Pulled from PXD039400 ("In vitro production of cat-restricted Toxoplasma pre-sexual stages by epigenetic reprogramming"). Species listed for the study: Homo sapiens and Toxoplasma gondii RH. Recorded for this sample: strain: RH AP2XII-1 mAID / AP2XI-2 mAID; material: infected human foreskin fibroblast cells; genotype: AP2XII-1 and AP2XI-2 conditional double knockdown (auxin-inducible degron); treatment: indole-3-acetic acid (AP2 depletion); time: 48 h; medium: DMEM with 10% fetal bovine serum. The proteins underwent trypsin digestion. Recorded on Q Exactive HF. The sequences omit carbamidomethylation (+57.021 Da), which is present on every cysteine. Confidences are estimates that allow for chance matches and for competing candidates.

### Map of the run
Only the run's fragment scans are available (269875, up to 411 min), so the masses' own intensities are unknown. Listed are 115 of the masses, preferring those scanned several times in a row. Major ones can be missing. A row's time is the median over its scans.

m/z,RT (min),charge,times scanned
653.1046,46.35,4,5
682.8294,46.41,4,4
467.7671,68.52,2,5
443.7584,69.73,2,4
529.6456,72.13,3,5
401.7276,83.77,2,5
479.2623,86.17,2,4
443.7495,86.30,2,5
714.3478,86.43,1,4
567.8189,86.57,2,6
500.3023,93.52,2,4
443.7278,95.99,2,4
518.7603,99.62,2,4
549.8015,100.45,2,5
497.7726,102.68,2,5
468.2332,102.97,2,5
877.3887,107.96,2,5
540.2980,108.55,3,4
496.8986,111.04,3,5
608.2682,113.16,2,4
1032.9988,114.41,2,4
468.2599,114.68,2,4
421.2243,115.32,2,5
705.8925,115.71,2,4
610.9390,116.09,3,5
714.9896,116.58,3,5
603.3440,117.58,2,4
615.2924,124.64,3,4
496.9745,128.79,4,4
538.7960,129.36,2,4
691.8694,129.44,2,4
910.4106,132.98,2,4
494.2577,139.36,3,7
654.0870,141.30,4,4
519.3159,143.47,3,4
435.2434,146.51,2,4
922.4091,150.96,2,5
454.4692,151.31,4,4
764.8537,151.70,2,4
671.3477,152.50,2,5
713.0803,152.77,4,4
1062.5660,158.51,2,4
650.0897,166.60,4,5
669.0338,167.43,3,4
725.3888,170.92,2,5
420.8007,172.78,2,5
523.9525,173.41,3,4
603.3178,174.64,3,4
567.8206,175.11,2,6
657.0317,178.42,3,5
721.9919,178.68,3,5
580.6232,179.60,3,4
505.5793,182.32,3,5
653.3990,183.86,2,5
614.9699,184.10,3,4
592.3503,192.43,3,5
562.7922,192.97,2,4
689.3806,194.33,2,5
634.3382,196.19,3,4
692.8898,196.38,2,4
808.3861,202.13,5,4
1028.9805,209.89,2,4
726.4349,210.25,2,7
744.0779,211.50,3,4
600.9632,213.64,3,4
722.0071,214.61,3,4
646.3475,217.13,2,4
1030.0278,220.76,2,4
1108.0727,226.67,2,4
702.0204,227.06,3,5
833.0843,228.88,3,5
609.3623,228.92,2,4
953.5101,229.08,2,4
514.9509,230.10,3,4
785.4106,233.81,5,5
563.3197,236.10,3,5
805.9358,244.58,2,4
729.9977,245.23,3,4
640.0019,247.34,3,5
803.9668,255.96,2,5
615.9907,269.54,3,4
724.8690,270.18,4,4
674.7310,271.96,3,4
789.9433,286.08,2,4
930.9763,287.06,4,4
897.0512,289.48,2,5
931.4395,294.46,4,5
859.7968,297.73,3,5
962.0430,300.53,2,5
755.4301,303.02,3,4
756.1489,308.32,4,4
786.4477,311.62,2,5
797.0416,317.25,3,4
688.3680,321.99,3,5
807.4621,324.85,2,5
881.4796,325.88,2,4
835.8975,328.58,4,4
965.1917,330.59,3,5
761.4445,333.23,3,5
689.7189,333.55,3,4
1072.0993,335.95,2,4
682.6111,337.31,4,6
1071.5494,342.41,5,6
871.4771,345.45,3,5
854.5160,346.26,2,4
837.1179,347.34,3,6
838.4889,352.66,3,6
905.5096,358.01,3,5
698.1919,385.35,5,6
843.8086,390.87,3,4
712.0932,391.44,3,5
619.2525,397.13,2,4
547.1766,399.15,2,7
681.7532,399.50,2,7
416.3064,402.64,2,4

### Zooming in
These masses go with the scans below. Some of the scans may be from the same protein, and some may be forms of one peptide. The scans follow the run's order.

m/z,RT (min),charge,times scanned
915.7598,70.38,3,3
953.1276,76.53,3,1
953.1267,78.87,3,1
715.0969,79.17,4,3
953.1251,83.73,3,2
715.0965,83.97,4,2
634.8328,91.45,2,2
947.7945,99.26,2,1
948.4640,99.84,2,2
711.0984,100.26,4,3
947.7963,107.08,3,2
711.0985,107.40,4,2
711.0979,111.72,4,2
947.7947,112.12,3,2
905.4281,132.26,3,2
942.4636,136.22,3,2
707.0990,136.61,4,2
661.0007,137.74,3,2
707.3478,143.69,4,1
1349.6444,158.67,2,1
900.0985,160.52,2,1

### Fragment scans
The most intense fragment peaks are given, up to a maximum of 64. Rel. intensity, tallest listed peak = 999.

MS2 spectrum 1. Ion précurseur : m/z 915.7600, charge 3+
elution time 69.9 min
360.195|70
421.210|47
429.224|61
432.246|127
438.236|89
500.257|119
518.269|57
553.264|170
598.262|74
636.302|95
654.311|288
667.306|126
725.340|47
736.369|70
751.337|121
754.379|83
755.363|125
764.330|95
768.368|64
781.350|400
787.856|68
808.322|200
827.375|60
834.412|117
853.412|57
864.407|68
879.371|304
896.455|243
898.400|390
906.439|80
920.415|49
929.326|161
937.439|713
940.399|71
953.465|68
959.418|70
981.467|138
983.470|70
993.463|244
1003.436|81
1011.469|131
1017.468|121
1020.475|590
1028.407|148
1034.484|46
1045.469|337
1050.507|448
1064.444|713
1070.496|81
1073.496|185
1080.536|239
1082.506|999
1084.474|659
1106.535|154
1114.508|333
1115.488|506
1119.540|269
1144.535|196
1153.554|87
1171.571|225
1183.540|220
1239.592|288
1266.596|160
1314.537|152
Top hit: VIM(ox)SAPPKDDTPM(diox)FVMGVNNDQYK [25%] / VIM(ox)SAPPKDDTPMFVM(diox)GVNNDQYK [15%]
The site of the modification is ambiguous.
Source protein: Glyceraldehyde-3-phosphate dehydrogenase (TGVEG_289690, A0A125YJ41, Toxoplasma gondii), if the peptide is right
Peak assignments for the first candidate:
y3 438.236
y4 553.264
y5 667.306
y6 781.350
y8 937.439
y13++ 787.856
y19++ 1114.508
b3 360.195
b5 518.269
b11 1171.571
y3-NH3 421.210
y6-NH3 764.330
y8-NH3 920.415
b5-H2O 500.257
b11-H2O 1153.554
int. PPKDDT 654.311

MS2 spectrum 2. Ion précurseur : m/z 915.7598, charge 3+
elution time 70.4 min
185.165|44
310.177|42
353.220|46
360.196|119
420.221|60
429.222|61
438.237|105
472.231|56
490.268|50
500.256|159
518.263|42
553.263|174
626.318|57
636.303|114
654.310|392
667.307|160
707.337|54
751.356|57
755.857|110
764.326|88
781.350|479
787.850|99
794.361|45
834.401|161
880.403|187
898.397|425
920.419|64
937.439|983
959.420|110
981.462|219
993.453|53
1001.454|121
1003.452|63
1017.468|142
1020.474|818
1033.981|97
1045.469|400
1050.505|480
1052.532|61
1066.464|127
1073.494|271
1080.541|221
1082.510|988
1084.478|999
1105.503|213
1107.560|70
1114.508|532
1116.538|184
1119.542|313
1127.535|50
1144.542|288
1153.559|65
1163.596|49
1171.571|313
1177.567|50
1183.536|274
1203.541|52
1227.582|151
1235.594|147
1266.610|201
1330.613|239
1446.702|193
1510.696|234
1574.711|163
Top hit: VIM(ox)SAPPKDDTPMFVM(diox)GVNNDQYK [25%] / VIM(ox)SAPPKDDTPM(diox)FVMGVNNDQYK [15%]
The site of the modification is ambiguous.
Source protein: Glyceraldehyde-3-phosphate dehydrogenase (TGVEG_289690, A0A125YJ41, Toxoplasma gondii), if the peptide is right
Peak assignments for the first candidate:
y2 310.177
y3 438.237
y4 553.263
y5 667.307
y6 781.350
y8 937.439
y13 1574.711
y13++ 787.850
y19++ 1114.508
b3 360.196
b5 518.263
b11 1171.571
y6-NH3 764.326
y8-NH3 920.419
y19-H2O++ 1105.503
b4-H2O 429.222
b5-H2O 500.256
b11-H2O 1153.559
a2 185.165
a5 490.268
int. PPKDDT 654.310

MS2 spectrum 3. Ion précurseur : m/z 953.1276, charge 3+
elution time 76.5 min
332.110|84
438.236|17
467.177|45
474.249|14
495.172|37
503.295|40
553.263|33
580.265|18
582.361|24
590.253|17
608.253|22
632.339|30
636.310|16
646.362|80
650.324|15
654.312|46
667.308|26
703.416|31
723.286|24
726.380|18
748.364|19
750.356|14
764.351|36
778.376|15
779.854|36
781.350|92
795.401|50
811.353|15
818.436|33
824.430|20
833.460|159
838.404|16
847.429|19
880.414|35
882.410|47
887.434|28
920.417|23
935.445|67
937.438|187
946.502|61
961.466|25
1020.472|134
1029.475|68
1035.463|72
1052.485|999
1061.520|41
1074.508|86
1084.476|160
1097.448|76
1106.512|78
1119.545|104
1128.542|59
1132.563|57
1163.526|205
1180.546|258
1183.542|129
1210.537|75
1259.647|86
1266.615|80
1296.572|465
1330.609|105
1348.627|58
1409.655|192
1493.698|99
Top hit: KVIM(ox)SAPPKDDTPMFVM(ox)GVNNDQYK [90%]
Source protein: Glyceraldehyde-3-phosphate dehydrogenase (TGVEG_289690, A0A125YJ41, Toxoplasma gondii)
Peak assignments:
y3 438.236
y4 553.263
y5 667.308
y6 781.350
y7 880.414
y8 937.438
y9 1084.476
y10 1183.542
y11 1330.609
y13++ 779.854
y19++ 1106.512
b6 646.362
y8-NH3 920.417
y9-CH4SO 1020.472
y10-CH4SO 1119.545
y11-CH4SO 1266.615
y19-CH4SO++ 1074.508
b6-CH4SO 582.361
b7-NH3 726.380
Probably mixed in: LEGLGSSEADQDGLASTVR (2+), giving y7 703.416, y8 818.436, y9 946.502, y10 1061.520, y11 1132.563

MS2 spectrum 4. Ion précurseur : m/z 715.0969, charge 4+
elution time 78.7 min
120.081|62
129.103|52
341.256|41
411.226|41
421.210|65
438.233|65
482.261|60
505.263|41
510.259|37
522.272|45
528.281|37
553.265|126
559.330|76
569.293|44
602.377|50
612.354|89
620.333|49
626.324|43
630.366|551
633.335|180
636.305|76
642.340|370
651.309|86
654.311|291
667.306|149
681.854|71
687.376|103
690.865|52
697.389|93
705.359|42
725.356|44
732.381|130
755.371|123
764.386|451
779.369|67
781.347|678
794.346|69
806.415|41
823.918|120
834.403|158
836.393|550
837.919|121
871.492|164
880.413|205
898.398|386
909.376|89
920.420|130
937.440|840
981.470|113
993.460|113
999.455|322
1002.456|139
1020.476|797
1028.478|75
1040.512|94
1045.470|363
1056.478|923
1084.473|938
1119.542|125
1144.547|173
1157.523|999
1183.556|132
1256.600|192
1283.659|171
The same neutral mass as scan 3, at another charge, but 2 min later. A modification may sit on another residue here, which would move the fragments between the two sites. The peaks in common include scan 3's y3, y4, y5, y6, y7, y8, y9 and y10.
Top hit: KVIMSAPPKDDTPM(ox)FVM(ox)GVNNDQYK [99%]
Source protein: Glyceraldehyde-3-phosphate dehydrogenase (TGVEG_289690, A0A125YJ41, Toxoplasma gondii)
Peak assignments:
y3 438.233
y4 553.265
y5 667.306
y6 781.347
y7 880.413
y8 937.440
y9 1084.473
y10 1183.556
b3 341.256
b5 559.330
b6 630.366
b12 1283.659
b12++ 642.340
b13++ 690.865
b14++ 764.386
b15++ 837.919
y1-H2O 129.103
y3-NH3 421.210
y8-NH3 920.420
y9-CH4SO 1020.476
y10-CH4SO 1119.542
b6-H2O 612.354
b12-H2O++ 633.335
b13-H2O++ 681.854
b14-H2O++ 755.371
b21-NH3++ 1144.547
int. PPKDDT 654.311
F immonium 120.081

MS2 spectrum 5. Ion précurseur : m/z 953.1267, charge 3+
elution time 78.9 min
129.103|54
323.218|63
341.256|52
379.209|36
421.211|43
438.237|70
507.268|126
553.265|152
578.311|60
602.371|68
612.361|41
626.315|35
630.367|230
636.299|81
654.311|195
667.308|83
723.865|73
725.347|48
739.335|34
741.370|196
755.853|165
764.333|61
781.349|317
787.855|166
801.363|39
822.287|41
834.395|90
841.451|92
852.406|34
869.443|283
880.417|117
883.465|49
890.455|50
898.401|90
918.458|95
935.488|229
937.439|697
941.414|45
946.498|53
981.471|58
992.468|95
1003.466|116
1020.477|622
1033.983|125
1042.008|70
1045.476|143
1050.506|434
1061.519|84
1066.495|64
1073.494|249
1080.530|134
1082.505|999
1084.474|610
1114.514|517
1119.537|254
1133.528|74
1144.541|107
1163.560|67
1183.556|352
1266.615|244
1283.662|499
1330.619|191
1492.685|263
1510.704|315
Same neutral mass as scan 4, at another charge and at about the same time. Shared peaks include scan 4's y3, y4, y5, y6, y7, y8, y9 and y10.
Top hit: KVIMSAPPKDDTPM(ox)FVM(ox)GVNNDQYK [99%]
Source protein: Glyceraldehyde-3-phosphate dehydrogenase (TGVEG_289690, A0A125YJ41, Toxoplasma gondii)
Peak assignments:
y3 438.237
y4 553.265
y5 667.308
y6 781.349
y7 880.417
y8 937.439
y9 1084.474
y10 1183.556
y11 1330.619
y12++ 739.335
y13++ 787.855
y19++ 1114.514
b3 341.256
b6 630.367
b12 1283.662
y1-H2O 129.103
y3-NH3 421.211
y6-NH3 764.333
y9-CH4SO 1020.477
y11-CH4SO 1266.615
y13-CH4SO 1510.704
y13-CH4SO++ 755.853
y19-CH4SO++ 1082.505
b6-H2O 612.361
b21-NH3++ 1144.541
a6 602.371
int. PPKDDT 654.311

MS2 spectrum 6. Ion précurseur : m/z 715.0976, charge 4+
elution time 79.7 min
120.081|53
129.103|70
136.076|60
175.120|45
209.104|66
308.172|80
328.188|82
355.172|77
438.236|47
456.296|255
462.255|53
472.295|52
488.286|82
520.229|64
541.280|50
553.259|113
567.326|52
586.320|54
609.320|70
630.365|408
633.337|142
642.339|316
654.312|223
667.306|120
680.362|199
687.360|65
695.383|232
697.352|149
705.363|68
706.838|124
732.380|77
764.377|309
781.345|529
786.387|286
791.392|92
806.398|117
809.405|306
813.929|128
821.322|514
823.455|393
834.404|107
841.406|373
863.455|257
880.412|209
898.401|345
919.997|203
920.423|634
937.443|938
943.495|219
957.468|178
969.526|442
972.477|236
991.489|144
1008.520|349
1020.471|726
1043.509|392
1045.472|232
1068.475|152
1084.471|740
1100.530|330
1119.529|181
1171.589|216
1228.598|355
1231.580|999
The same neutral mass as scan 3, in a different charge state, but 3 min later. A modification may sit on another residue here, which would move the fragments between the two sites. Shared peaks include scan 3's y3, y4, y5, y6, y7, y8 and y9.
Top hit: KVIMSAPPKDDTPM(ox)FVM(ox)GVNNDQYK [90%]
Source protein: Glyceraldehyde-3-phosphate dehydrogenase (TGVEG_289690, A0A125YJ41, Toxoplasma gondii)
Peak assignments:
y3 438.236
y4 553.259
y5 667.306
y6 781.345
y7 880.412
y8 937.443
y9 1084.471
b4 472.295
b6 630.365
b12++ 642.339
b14++ 764.377
y1-H2O 129.103
y8-NH3 920.423
y9-CH4SO 1020.471
b12-H2O++ 633.337
int. PPKDDT 654.312
F immonium 120.081
Y immonium 136.076
Probably mixed in: LDVIQPNKPLTVGEDNCAR (3+), giving y1 175.120, b3 328.188, y4 520.229, y7 821.322, y11 1231.580

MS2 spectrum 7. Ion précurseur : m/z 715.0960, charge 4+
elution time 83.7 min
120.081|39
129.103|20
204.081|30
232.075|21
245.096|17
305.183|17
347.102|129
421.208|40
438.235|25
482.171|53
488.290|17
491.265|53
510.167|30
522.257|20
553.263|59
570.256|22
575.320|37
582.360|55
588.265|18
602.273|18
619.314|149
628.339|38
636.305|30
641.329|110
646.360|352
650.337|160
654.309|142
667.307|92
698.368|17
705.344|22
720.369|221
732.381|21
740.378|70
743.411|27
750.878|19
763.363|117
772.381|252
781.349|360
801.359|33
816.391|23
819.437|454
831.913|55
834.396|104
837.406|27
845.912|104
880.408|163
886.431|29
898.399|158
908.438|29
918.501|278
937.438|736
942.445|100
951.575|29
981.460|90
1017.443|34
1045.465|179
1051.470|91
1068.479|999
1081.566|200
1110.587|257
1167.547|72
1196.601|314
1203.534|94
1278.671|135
The same neutral mass as scan 5, at another charge, but 5 min later. A modification may sit on another residue here, which would move the fragments between the two sites. Recurring here: that scan's y3, y4, y5, y6, y7 and y8.
Top hit: KVIM(ox)SAPPKDDTPM(ox)FVMGVNNDQYK [99%]
Source protein: Glyceraldehyde-3-phosphate dehydrogenase (TGVEG_289690, A0A125YJ41, Toxoplasma gondii)
Peak assignments:
y3 438.235
y4 553.263
y5 667.307
y6 781.349
y7 880.408
y8 937.438
y9 1068.479
y10 1167.547
b4 488.290
b5 575.320
b6 646.360
b7 743.411
b12++ 650.337
b14++ 772.381
b15++ 845.912
y1-H2O 129.103
y3-NH3 421.208
b6-CH4SO 582.360
b12-H2O++ 641.329
b14-H2O++ 763.363
b15-NH3++ 837.406
b16-H2O++ 886.431
int. PM(ox) 245.096
int. PPKDDT 654.309
F immonium 120.081

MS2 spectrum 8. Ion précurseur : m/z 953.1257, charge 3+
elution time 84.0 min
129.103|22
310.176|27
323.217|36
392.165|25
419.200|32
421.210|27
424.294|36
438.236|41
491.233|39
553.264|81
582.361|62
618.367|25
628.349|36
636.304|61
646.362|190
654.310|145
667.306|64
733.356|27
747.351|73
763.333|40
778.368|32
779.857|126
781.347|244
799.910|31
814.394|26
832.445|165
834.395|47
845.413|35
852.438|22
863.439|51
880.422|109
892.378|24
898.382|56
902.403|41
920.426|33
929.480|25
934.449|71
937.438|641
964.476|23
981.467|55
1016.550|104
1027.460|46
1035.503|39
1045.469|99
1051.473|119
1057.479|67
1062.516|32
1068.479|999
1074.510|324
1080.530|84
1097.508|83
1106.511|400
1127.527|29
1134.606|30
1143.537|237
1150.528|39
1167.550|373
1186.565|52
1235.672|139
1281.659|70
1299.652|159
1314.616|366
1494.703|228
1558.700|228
The same neutral mass as scan 7, in a different charge state and at about the same time. Recurring here: that scan's y3, y4, y5, y6, y7, y8, y9 and y10.
Top hit: KVIM(ox)SAPPKDDTPM(ox)FVMGVNNDQYK [99%]
Source protein: Glyceraldehyde-3-phosphate dehydrogenase (TGVEG_289690, A0A125YJ41, Toxoplasma gondii)
Peak assignments:
y2 310.176
y3 438.236
y4 553.264
y5 667.306
y6 781.347
y7 880.422
y8 937.438
y9 1068.479
y10 1167.550
y11 1314.616
y13 1558.700
y13++ 779.857
y19++ 1106.511
b6 646.362
b12 1299.652
y1-H2O 129.103
y3-NH3 421.210
y6-H2O 763.333
y10-NH3 1150.528
y13-CH4SO 1494.703
y19-CH4SO++ 1074.510
y19-H2O++ 1097.508
b4-CH4SO 424.294
b6-CH4SO 582.361
b6-H2O 628.349
b12-CH4SO 1235.672
b12-H2O 1281.659
a6 618.367
int. PM(ox)F 392.165
int. IM(ox)SA 419.200
int. PM(ox)FV 491.233
int. PPKDDT 654.310

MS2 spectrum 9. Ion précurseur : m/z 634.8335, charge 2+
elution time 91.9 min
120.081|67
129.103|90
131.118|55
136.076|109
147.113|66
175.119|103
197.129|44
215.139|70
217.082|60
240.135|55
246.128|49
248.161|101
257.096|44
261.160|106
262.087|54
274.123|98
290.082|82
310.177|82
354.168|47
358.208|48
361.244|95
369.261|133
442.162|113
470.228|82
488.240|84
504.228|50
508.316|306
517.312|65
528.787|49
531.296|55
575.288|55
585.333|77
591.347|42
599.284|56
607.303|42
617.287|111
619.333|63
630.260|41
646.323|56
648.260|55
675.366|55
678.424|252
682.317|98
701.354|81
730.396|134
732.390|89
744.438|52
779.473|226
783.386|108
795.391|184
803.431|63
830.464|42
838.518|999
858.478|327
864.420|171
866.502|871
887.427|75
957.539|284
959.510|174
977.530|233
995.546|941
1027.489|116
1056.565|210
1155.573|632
Top hit: ICESTGIFLTK [99%]
Source protein: Glyceraldehyde-3-phosphate dehydrogenase (TGVEG_289690, A0A125YJ41, Toxoplasma gondii)
Peak assignments:
y1 147.113
y2 248.161
y3 361.244
y4 508.316
y6 678.424
y7 779.473
y8 866.502
y9 995.546
y10 1155.573
b2 274.123
b6 648.260
y1-H2O 129.103
y9-H2O 977.530
b6-H2O 630.260
a2 246.128
int. LT-H2O 197.129
int. LT 215.139
int. ES 217.082
int. IF 261.160
int. CE-CO 262.087
int. CE 290.082
F immonium 120.081

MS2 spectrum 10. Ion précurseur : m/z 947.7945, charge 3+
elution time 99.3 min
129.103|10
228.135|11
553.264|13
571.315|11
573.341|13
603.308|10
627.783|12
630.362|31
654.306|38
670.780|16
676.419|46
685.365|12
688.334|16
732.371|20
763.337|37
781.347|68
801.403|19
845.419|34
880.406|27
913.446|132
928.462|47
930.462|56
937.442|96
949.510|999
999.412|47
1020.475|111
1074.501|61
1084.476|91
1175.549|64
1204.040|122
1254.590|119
Compared with scan 7, the neutral mass is about 15.99 Da lighter. The peaks in common include that scan's y4, y6, y7 and y8. Moved by the same mass: scan 7's b6 to 630.362.
Top hit: KVIMSAPPKDDTPMFVM(ox)GVNNDQYK [85%] / KVIMSAPPKDDTPM(ox)FVMGVNNDQYK [5%]
The site of the modification is ambiguous.
Source protein: Glyceraldehyde-3-phosphate dehydrogenase (TGVEG_289690, A0A125YJ41, Toxoplasma gondii)
Peak assignments for the first candidate:
y4 553.264
y6 781.347
y7 880.406
y8 937.442
y9 1084.476
b6 630.362
y1-H2O 129.103
y6-H2O 763.337
y9-CH4SO 1020.475
b4-NH3++ 228.135

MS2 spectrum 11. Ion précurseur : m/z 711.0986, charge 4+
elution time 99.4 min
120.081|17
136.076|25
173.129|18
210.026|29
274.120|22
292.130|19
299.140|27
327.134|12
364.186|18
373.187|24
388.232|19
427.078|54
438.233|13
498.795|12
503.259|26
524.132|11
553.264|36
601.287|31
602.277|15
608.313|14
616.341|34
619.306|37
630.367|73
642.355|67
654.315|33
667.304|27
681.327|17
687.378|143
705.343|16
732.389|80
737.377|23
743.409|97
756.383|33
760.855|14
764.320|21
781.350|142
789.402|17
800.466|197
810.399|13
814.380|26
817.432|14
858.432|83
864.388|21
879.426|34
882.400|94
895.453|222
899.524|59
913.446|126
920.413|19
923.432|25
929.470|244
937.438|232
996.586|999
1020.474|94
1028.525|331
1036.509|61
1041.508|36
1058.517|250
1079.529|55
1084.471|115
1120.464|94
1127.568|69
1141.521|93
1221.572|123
The same neutral mass as scan 10, in a different charge state and at about the same time. Recurring here: that scan's b6, y4, y6, y8 and y9.
Top hit: KVIMSAPPKDDTPMFVM(ox)GVNNDQYK [90%]
Source protein: Glyceraldehyde-3-phosphate dehydrogenase (TGVEG_289690, A0A125YJ41, Toxoplasma gondii)
Peak assignments:
y3 438.233
y4 553.264
y5 667.304
y6 781.350
y8 937.438
y9 1084.471
b6 630.367
b14++ 756.383
y6-NH3 764.320
y8-NH3 920.413
y9-CH4SO 1020.474
b20-NH3++ 1079.529
F immonium 120.081
Y immonium 136.076
Probably mixed in: GFSVVADTPELQR (2+), giving b3 292.130, y5 642.355, y6 743.409, y7 858.432, y8 929.470

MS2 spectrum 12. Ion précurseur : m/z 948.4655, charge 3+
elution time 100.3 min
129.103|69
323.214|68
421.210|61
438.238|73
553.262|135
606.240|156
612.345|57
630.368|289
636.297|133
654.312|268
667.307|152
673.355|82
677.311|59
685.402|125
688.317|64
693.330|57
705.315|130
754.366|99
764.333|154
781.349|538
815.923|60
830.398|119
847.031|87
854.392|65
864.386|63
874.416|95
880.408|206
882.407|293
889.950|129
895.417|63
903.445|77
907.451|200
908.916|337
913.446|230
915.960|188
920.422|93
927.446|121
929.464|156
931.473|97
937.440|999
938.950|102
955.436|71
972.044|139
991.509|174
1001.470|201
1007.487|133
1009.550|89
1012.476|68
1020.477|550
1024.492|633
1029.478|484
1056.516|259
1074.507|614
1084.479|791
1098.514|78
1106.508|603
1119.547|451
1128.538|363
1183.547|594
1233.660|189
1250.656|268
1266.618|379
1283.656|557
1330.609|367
Top hit: KVIMSAPPKDDTPMFVM(ox)GVNNDQYK at M+2 [99%]
Source protein: Glyceraldehyde-3-phosphate dehydrogenase (TGVEG_289690, A0A125YJ41, Toxoplasma gondii)
Peak assignments:
y3 438.238
y4 553.262
y5 667.307
y6 781.349
y7 880.408
y8 937.440
y9 1084.479
y10 1183.547
y11 1330.609
y19++ 1106.508
b6 630.368
b12 1283.656
b23++ 1266.618
y1-H2O 129.103
y3-NH3 421.210
y6-NH3 764.333
y8-NH3 920.422
y9-CH4SO 1020.477
y10-CH4SO 1119.547
y19-CH4SO++ 1074.507
b6-H2O 612.345
int. PPKDDT 654.312

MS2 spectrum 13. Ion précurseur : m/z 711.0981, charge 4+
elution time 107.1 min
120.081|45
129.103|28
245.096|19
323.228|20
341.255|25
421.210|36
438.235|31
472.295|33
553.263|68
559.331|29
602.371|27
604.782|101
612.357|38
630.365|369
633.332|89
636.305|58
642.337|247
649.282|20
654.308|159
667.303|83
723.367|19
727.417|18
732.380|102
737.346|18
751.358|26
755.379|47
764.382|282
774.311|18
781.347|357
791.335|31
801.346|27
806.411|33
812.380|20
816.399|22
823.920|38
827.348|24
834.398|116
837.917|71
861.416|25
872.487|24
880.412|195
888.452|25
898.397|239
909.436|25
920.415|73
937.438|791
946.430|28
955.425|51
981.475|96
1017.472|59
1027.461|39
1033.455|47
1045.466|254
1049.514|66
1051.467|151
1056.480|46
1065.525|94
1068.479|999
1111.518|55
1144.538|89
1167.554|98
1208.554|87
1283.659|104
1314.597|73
Same neutral mass as scan 10, at another charge, but 8 min later. A modification may sit on another residue here, which would move the fragments between the two sites. Recurring here: scan 10's b6, y4, y6, y7 and y8.
Top hit: KVIMSAPPKDDTPM(ox)FVMGVNNDQYK [99%]
Source protein: Glyceraldehyde-3-phosphate dehydrogenase (TGVEG_289690, A0A125YJ41, Toxoplasma gondii)
Peak assignments:
y3 438.235
y4 553.263
y5 667.303
y6 781.347
y7 880.412
y8 937.438
y9 1068.479
y10 1167.554
y23++++ 654.308
b3 341.255
b4 472.295
b5 559.331
b6 630.365
b7 727.417
b12 1283.659
b12++ 642.337
b14++ 764.382
b15++ 837.917
b18++ 981.475
y1-H2O 129.103
y3-NH3 421.210
y8-NH3 920.415
b6-H2O 612.357
b12-H2O++ 633.332
b14-H2O++ 755.379
a6 602.371
int. PM(ox) 245.096
F immonium 120.081

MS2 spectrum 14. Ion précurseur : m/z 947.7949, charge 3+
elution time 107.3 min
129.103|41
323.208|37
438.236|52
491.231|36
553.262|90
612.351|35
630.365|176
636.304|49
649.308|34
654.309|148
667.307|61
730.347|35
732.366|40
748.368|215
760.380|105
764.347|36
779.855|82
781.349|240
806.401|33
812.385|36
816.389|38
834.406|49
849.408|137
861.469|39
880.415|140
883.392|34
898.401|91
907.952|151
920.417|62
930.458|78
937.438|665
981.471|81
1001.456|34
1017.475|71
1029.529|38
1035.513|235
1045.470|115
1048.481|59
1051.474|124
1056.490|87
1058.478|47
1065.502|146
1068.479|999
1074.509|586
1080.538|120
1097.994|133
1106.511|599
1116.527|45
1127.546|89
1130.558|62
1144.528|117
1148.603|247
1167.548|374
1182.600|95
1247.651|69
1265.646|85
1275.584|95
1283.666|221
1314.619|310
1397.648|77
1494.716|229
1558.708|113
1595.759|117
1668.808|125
The same neutral mass as scan 13, at another charge and at about the same time. The peaks in common include that scan's y3, y4, y5, y6, y7, y8, y9 and y10.
Top hit: KVIMSAPPKDDTPM(ox)FVMGVNNDQYK [99%]
Source protein: Glyceraldehyde-3-phosphate dehydrogenase (TGVEG_289690, A0A125YJ41, Toxoplasma gondii)
Peak assignments:
y3 438.236
y4 553.262
y5 667.307
y6 781.349
y7 880.415
y8 937.438
y9 1068.479
y10 1167.548
y11 1314.619
y13 1558.708
y13++ 779.855
y19++ 1106.511
b6 630.365
b12 1283.666
b18++ 981.471
y1-H2O 129.103
y8-NH3 920.417
y12-CH4SO 1397.648
y13-CH4SO 1494.716
y14-CH4SO 1595.759
y19-CH4SO++ 1074.509
y19-NH3++ 1097.994
b6-H2O 612.351
b12-H2O 1265.646
int. PPK 323.208
int. PM(ox)FV 491.231
int. PPKDDT 654.309

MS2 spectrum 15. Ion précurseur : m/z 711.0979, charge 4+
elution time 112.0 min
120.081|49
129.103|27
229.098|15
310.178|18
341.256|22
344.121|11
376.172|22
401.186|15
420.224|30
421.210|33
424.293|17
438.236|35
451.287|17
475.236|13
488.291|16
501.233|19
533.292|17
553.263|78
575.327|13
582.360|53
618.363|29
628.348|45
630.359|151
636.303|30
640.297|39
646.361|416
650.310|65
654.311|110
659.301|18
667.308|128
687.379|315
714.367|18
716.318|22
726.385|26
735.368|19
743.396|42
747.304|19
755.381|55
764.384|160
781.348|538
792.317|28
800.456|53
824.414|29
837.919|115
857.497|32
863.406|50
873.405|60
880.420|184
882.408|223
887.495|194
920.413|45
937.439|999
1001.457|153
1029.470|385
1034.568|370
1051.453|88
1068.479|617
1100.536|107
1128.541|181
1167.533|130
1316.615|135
Same neutral mass as scan 14, in a different charge state, but 5 min later. A modification may sit on another residue here, which would move the fragments between the two sites. Recurring here: scan 14's y3, y4, y5, y6, y7, y8 and y9.
Top hit: KVIM(ox)SAPPKDDTPMFVMGVNNDQYK [99%]
Source protein: Glyceraldehyde-3-phosphate dehydrogenase (TGVEG_289690, A0A125YJ41, Toxoplasma gondii)
Peak assignments:
y2 310.178
y3 438.236
y4 553.263
y5 667.308
y6 781.348
y7 880.420
y8 937.439
y9 1068.479
y17++ 1001.457
y23++++ 654.311
b3 341.256
b4 488.291
b5 575.327
b6 646.361
b14++ 764.384
b15++ 837.919
y1-H2O 129.103
y3-H2O 420.224
y3-NH3 421.210
y8-NH3 920.413
y9-NH3 1051.453
b4-CH4SO 424.293
b6-CH4SO 582.360
b6-H2O 628.348
b7-NH3 726.385
b10-H2O++ 533.292
b14-H2O++ 755.381
a6 618.363
int. NND 344.121
int. PMF 376.172
int. PMFV 475.236
F immonium 120.081

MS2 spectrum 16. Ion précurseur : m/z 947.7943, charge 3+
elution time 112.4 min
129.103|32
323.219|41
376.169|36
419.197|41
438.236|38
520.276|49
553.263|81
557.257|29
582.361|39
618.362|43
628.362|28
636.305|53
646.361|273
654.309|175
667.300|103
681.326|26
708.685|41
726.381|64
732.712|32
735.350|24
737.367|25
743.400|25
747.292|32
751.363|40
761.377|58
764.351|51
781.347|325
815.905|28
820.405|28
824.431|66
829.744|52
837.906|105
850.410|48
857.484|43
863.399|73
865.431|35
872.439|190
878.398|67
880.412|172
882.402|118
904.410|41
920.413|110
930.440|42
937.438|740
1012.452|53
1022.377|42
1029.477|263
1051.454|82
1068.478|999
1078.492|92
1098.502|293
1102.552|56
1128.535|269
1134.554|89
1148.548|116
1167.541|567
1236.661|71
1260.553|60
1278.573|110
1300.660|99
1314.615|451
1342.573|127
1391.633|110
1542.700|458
The same precursor as scan 10, but 13 min later. A modification may sit on another residue here, which would move the fragments between the two sites. Recurring here: that scan's y4, y6, y7 and y8.
Top hit: KVIM(ox)SAPPKDDTPMFVMGVNNDQYK [99%]
Source protein: Glyceraldehyde-3-phosphate dehydrogenase (TGVEG_289690, A0A125YJ41, Toxoplasma gondii)
Peak assignments:
y3 438.236
y4 553.263
y5 667.300
y6 781.347
y7 880.412
y8 937.438
y9 1068.478
y10 1167.541
y11 1314.615
y13 1542.700
y19++ 1098.502
b6 646.361
b7 743.400
b15++ 837.906
y1-H2O 129.103
y7-NH3 863.399
y8-NH3 920.413
y9-NH3 1051.454
b6-CH4SO 582.361
b7-NH3 726.381
a6 618.362
int. PMF 376.169
int. IM(ox)SA 419.197
int. PKDDT 557.257
int. PPKDDT 654.309

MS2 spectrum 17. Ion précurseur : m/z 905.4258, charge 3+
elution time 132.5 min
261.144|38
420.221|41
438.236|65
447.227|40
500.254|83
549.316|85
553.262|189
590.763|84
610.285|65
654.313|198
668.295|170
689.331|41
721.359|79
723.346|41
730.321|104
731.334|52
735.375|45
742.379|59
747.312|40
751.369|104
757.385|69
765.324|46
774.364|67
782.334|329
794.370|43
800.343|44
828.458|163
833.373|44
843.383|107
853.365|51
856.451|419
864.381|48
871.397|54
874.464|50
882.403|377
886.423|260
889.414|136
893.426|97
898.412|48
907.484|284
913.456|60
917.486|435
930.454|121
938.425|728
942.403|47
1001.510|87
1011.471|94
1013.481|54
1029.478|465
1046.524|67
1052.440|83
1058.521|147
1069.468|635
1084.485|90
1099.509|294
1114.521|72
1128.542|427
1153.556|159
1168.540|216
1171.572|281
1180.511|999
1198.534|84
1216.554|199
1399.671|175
Top hit: VIM(ox)SAPPKDDTPMFVMGVNN(deam)DQYK [85%]
Source protein: Glyceraldehyde-3-phosphate dehydrogenase (TGVEG_289690, A0A125YJ41, Toxoplasma gondii)
Peak assignments:
y3 438.236
y4 553.262
y5 668.295
y6 782.334
y8 938.425
y9 1069.468
y10 1168.540
b4 447.227
b11 1171.572
b13 1399.671
y7-NH3 864.381
y9-NH3 1052.440
y15-H2O++ 871.397
b5-H2O 500.254
b11-H2O 1153.556
int. PPKDDT 654.313

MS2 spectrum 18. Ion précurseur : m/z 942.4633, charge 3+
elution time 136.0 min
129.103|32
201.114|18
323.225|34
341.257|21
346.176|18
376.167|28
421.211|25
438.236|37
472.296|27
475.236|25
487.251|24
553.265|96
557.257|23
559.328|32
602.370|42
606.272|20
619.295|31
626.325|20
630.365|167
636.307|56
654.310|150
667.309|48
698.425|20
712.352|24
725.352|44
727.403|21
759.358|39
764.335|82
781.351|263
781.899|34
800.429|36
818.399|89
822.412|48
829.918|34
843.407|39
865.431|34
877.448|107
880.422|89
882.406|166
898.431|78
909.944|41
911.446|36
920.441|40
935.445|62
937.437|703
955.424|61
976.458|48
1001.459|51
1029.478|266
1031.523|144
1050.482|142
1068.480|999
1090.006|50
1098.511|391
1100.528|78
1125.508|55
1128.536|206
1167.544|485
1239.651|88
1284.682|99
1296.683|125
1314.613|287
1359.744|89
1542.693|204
Compared with scan 16, the neutral mass is about 15.99 Da lighter. Recurring here: scan 16's y6, y7, y8, y9, y10, y11, y13 and y19++. Shifted by that mass, divided by the ion's charge: scan 16's b6 to 630.365, b15++ to 829.918.
Top hit: KVIMSAPPKDDTPMFVMGVNNDQYK [99%]
Source protein: Glyceraldehyde-3-phosphate dehydrogenase (TGVEG_289690, A0A125YJ41, Toxoplasma gondii)
Peak assignments:
y3 438.236
y4 553.265
y5 667.309
y6 781.351
y7 880.422
y8 937.437
y9 1068.480
y10 1167.544
y11 1314.613
y13 1542.693
y17++ 1001.459
y19++ 1098.511
b3 341.257
b4 472.296
b5 559.328
b6 630.365
b15++ 829.918
y1-H2O 129.103
y3-NH3 421.211
y9-H2O 1050.482
y19-NH3++ 1090.006
y20-NH3++ 1125.508
b21-NH3++ 1128.536
a6 602.370
int. PMF 376.167
int. PMFV 475.236
int. PKDDT 557.257
int. PPKDDT 654.310

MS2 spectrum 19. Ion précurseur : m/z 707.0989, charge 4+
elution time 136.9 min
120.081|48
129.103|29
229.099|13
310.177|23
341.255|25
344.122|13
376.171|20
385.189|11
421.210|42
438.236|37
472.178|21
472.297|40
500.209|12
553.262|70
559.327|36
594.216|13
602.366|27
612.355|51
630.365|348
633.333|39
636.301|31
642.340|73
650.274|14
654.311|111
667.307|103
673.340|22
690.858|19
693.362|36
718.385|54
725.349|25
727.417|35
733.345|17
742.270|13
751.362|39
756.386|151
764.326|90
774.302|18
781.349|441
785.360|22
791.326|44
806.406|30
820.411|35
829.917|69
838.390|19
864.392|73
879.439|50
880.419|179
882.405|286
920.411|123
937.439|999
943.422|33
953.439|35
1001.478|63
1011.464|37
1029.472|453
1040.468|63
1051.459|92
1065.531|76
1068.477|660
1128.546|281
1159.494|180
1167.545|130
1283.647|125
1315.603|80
The same neutral mass as scan 18, at another charge. Recurring here: that scan's y3, y4, y5, y6, y7, y8, y9 and y10.
Top hit: KVIMSAPPKDDTPMFVMGVNNDQYK [99%]
Source protein: Glyceraldehyde-3-phosphate dehydrogenase (TGVEG_289690, A0A125YJ41, Toxoplasma gondii)
Peak assignments:
y2 310.177
y3 438.236
y4 553.262
y5 667.307
y6 781.349
y7 880.419
y8 937.439
y9 1068.477
y10 1167.545
y21+++ 785.360
b3 341.255
b4 472.297
b5 559.327
b6 630.365
b7 727.417
b12++ 642.340
b13++ 690.858
b14++ 756.386
b15++ 829.917
y1-H2O 129.103
y3-NH3 421.210
y5-NH3 650.274
y6-NH3 764.326
y8-NH3 920.411
y9-NH3 1051.459
b6-H2O 612.355
b12-H2O++ 633.333
b21-NH3++ 1128.546
a6 602.366
int. PM 229.099
int. NND 344.122
int. PMF 376.171
int. NNDQ 472.178
int. PPKDDT 654.311
F immonium 120.081

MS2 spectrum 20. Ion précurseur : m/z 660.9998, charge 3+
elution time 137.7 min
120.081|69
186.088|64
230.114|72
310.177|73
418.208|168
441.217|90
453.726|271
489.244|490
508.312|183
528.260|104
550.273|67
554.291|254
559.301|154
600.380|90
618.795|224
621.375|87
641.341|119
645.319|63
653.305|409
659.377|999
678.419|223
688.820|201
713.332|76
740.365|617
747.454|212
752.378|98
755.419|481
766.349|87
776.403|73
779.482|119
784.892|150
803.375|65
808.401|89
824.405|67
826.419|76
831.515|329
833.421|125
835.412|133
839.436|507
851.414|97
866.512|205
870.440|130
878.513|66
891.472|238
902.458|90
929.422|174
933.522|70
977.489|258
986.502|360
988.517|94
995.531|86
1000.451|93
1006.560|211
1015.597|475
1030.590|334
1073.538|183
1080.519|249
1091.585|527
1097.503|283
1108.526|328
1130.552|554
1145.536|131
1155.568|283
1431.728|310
Against scan 9, the neutral mass is about 712.33 Da heavier. Shared peaks include that scan's y4, y6, y9 and y10.
Top hit: GQAGVHYICESTGIFLTK [95%]
Source protein: Glyceraldehyde-3-phosphate dehydrogenase (TGVEG_289690, A0A125YJ41, Toxoplasma gondii)
Peak assignments:
y4 508.312
y6 678.419
y9 995.531
y10 1155.568
y12 1431.728
y13++ 784.892
b2 186.088
b6 550.273
b7 713.332
b8 826.419
b8-H2O 808.401
F immonium 120.081

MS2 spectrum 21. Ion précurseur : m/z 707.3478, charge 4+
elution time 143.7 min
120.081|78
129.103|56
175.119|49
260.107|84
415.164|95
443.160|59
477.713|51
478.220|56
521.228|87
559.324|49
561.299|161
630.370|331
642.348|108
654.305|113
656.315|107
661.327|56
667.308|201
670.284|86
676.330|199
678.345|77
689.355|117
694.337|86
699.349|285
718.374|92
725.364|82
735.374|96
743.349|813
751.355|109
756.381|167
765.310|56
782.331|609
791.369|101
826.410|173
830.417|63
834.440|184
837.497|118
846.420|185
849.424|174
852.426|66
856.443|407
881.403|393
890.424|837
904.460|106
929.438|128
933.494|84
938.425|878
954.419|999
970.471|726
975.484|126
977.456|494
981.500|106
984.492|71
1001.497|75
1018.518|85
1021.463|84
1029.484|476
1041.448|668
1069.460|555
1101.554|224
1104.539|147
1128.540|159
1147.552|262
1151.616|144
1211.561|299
Compared with scan 18, the neutral mass is about 0.99 Da heavier. The peaks in common include that scan's b5, b6 and y5. Moved by the same mass: scan 18's y6 to 782.331, y7 to 881.403, y8 to 938.425, y9 to 1069.460.
Top hit: KVIMSAPPKDDTPMFVMGVN(deam)NDQYK [85%]
Source protein: Glyceraldehyde-3-phosphate dehydrogenase (TGVEG_289690, A0A125YJ41, Toxoplasma gondii)
Peak assignments:
y5 667.308
y6 782.331
y7 881.403
y8 938.425
y9 1069.460
b5 559.324
b6 630.370
b12++ 642.348
b14++ 756.381
y1-H2O 129.103
y6-NH3 765.310
b21-H2O++ 1128.540
F immonium 120.081

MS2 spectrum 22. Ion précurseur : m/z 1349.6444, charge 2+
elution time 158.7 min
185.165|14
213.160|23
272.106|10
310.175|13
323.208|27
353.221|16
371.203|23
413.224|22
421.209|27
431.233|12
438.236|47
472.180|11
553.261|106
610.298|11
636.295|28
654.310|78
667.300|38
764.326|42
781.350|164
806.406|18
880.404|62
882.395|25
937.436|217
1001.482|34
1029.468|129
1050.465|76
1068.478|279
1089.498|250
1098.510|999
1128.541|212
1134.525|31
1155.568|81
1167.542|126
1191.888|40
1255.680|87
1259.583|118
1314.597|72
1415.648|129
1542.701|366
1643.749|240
Top hit: VIMSAPPKDDTPMFVMGVNNDQYK at M+1 [99%]
Source protein: Glyceraldehyde-3-phosphate dehydrogenase (TGVEG_289690, A0A125YJ41, Toxoplasma gondii)
Peak assignments:
y2 310.175
y3 438.236
y4 553.261
y5 667.300
y6 781.350
y7 880.404
y8 937.436
y9 1068.478
y10 1167.542
y11 1314.597
y13 1542.701
y14 1643.749
y19++ 1098.510
b2 213.160
b4 431.233
b11 1155.568
y3-NH3 421.209
y6-NH3 764.326
y9-H2O 1050.465
y19-H2O++ 1089.498
b4-H2O 413.224
b15-H2O++ 806.406
a2 185.165
int. PPK 323.208
int. NNDQ 472.180
int. PPKDDT 654.310

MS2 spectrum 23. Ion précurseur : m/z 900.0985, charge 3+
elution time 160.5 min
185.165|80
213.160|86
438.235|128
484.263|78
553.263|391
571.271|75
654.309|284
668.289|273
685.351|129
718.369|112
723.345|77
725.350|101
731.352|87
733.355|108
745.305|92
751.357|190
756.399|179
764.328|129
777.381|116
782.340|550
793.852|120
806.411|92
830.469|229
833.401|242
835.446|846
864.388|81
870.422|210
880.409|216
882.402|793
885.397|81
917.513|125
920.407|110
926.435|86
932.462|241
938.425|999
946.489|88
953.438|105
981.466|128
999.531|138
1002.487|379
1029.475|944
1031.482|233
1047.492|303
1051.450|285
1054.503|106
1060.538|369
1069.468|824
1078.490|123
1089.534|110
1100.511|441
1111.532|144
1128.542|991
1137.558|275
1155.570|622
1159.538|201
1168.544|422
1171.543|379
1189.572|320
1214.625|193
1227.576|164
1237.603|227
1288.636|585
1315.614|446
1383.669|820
Relative to scan 17, this peptide measures about 15.98 Da lighter. Shared peaks include that scan's y3, y4, y5, y6, y8, y9 and y10. Shifted by that mass: that scan's b11 to 1155.570, b13 to 1383.669.
Top hit: VIMSAPPKDDTPMFVMGVNN(deam)DQYK [90%]
Source protein: Glyceraldehyde-3-phosphate dehydrogenase (TGVEG_289690, A0A125YJ41, Toxoplasma gondii)
Peak assignments:
y3 438.235
y4 553.263
y5 668.289
y6 782.340
y8 938.425
y9 1069.468
y10 1168.544
y11 1315.614
b2 213.160
b11 1155.570
b13 1383.669
y6-H2O 764.328
y7-NH3 864.388
y8-H2O 920.407
y9-H2O 1051.450
b5-H2O 484.263
b11-H2O 1137.558
b15-H2O++ 806.411
a2 185.165
int. PPKDDT 654.309

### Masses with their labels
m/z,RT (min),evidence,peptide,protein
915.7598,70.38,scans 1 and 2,VIM(ox)SAPPKDDTPMFVM(diox)GVNNDQYK (only a guess),"Glyceraldehyde-3-phosphate dehydrogenase (A0A125YJ41), if the peptide is right"
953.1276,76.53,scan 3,KVIM(ox)SAPPKDDTPMFVM(ox)GVNNDQYK,Glyceraldehyde-3-phosphate dehydrogenase (A0A125YJ41)
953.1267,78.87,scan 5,KVIMSAPPKDDTPM(ox)FVM(ox)GVNNDQYK,Glyceraldehyde-3-phosphate dehydrogenase (A0A125YJ41)
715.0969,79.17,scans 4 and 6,KVIMSAPPKDDTPM(ox)FVM(ox)GVNNDQYK,Glyceraldehyde-3-phosphate dehydrogenase (A0A125YJ41)
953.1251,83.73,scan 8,KVIM(ox)SAPPKDDTPM(ox)FVMGVNNDQYK,Glyceraldehyde-3-phosphate dehydrogenase (A0A125YJ41)
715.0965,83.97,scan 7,KVIM(ox)SAPPKDDTPM(ox)FVMGVNNDQYK,Glyceraldehyde-3-phosphate dehydrogenase (A0A125YJ41)
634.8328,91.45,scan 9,ICESTGIFLTK,Glyceraldehyde-3-phosphate dehydrogenase (A0A125YJ41)
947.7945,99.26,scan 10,KVIMSAPPKDDTPMFVM(ox)GVNNDQYK (site uncertain),Glyceraldehyde-3-phosphate dehydrogenase (A0A125YJ41)
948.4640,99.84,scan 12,KVIMSAPPKDDTPMFVM(ox)GVNNDQYK at M+2,Glyceraldehyde-3-phosphate dehydrogenase (A0A125YJ41)
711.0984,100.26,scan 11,KVIMSAPPKDDTPMFVM(ox)GVNNDQYK,Glyceraldehyde-3-phosphate dehydrogenase (A0A125YJ41)
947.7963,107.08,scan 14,KVIMSAPPKDDTPM(ox)FVMGVNNDQYK,Glyceraldehyde-3-phosphate dehydrogenase (A0A125YJ41)
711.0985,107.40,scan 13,KVIMSAPPKDDTPM(ox)FVMGVNNDQYK,Glyceraldehyde-3-phosphate dehydrogenase (A0A125YJ41)
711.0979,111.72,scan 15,KVIM(ox)SAPPKDDTPMFVMGVNNDQYK,Glyceraldehyde-3-phosphate dehydrogenase (A0A125YJ41)
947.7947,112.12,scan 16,KVIM(ox)SAPPKDDTPMFVMGVNNDQYK,Glyceraldehyde-3-phosphate dehydrogenase (A0A125YJ41)
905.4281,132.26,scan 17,VIM(ox)SAPPKDDTPMFVMGVNN(deam)DQYK,Glyceraldehyde-3-phosphate dehydrogenase (A0A125YJ41)
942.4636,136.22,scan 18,KVIMSAPPKDDTPMFVMGVNNDQYK,Glyceraldehyde-3-phosphate dehydrogenase (A0A125YJ41)
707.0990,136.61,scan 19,KVIMSAPPKDDTPMFVMGVNNDQYK,Glyceraldehyde-3-phosphate dehydrogenase (A0A125YJ41)
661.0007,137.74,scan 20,GQAGVHYICESTGIFLTK,Glyceraldehyde-3-phosphate dehydrogenase (A0A125YJ41)
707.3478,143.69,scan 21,KVIMSAPPKDDTPMFVMGVN(deam)NDQYK,Glyceraldehyde-3-phosphate dehydrogenase (A0A125YJ41)
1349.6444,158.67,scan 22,VIMSAPPKDDTPMFVMGVNNDQYK at M+1,Glyceraldehyde-3-phosphate dehydrogenase (A0A125YJ41)
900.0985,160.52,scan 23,VIMSAPPKDDTPMFVMGVNN(deam)DQYK,Glyceraldehyde-3-phosphate dehydrogenase (A0A125YJ41)

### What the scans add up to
- Scans 3, 4, 5, 6, 7, 8, 9, 10, 11, 12, 13, 14, 15, 16, 17, 18, 19, 20, 21, 22 and 23: 4 peptides of Glyceraldehyde-3-phosphate dehydrogenase (TGVEG_289690, A0A125YJ41, Toxoplasma gondii). These scans cover residues 236-253 and 266-290 of its 489 residues. Scans 1 and 2 may belong here too.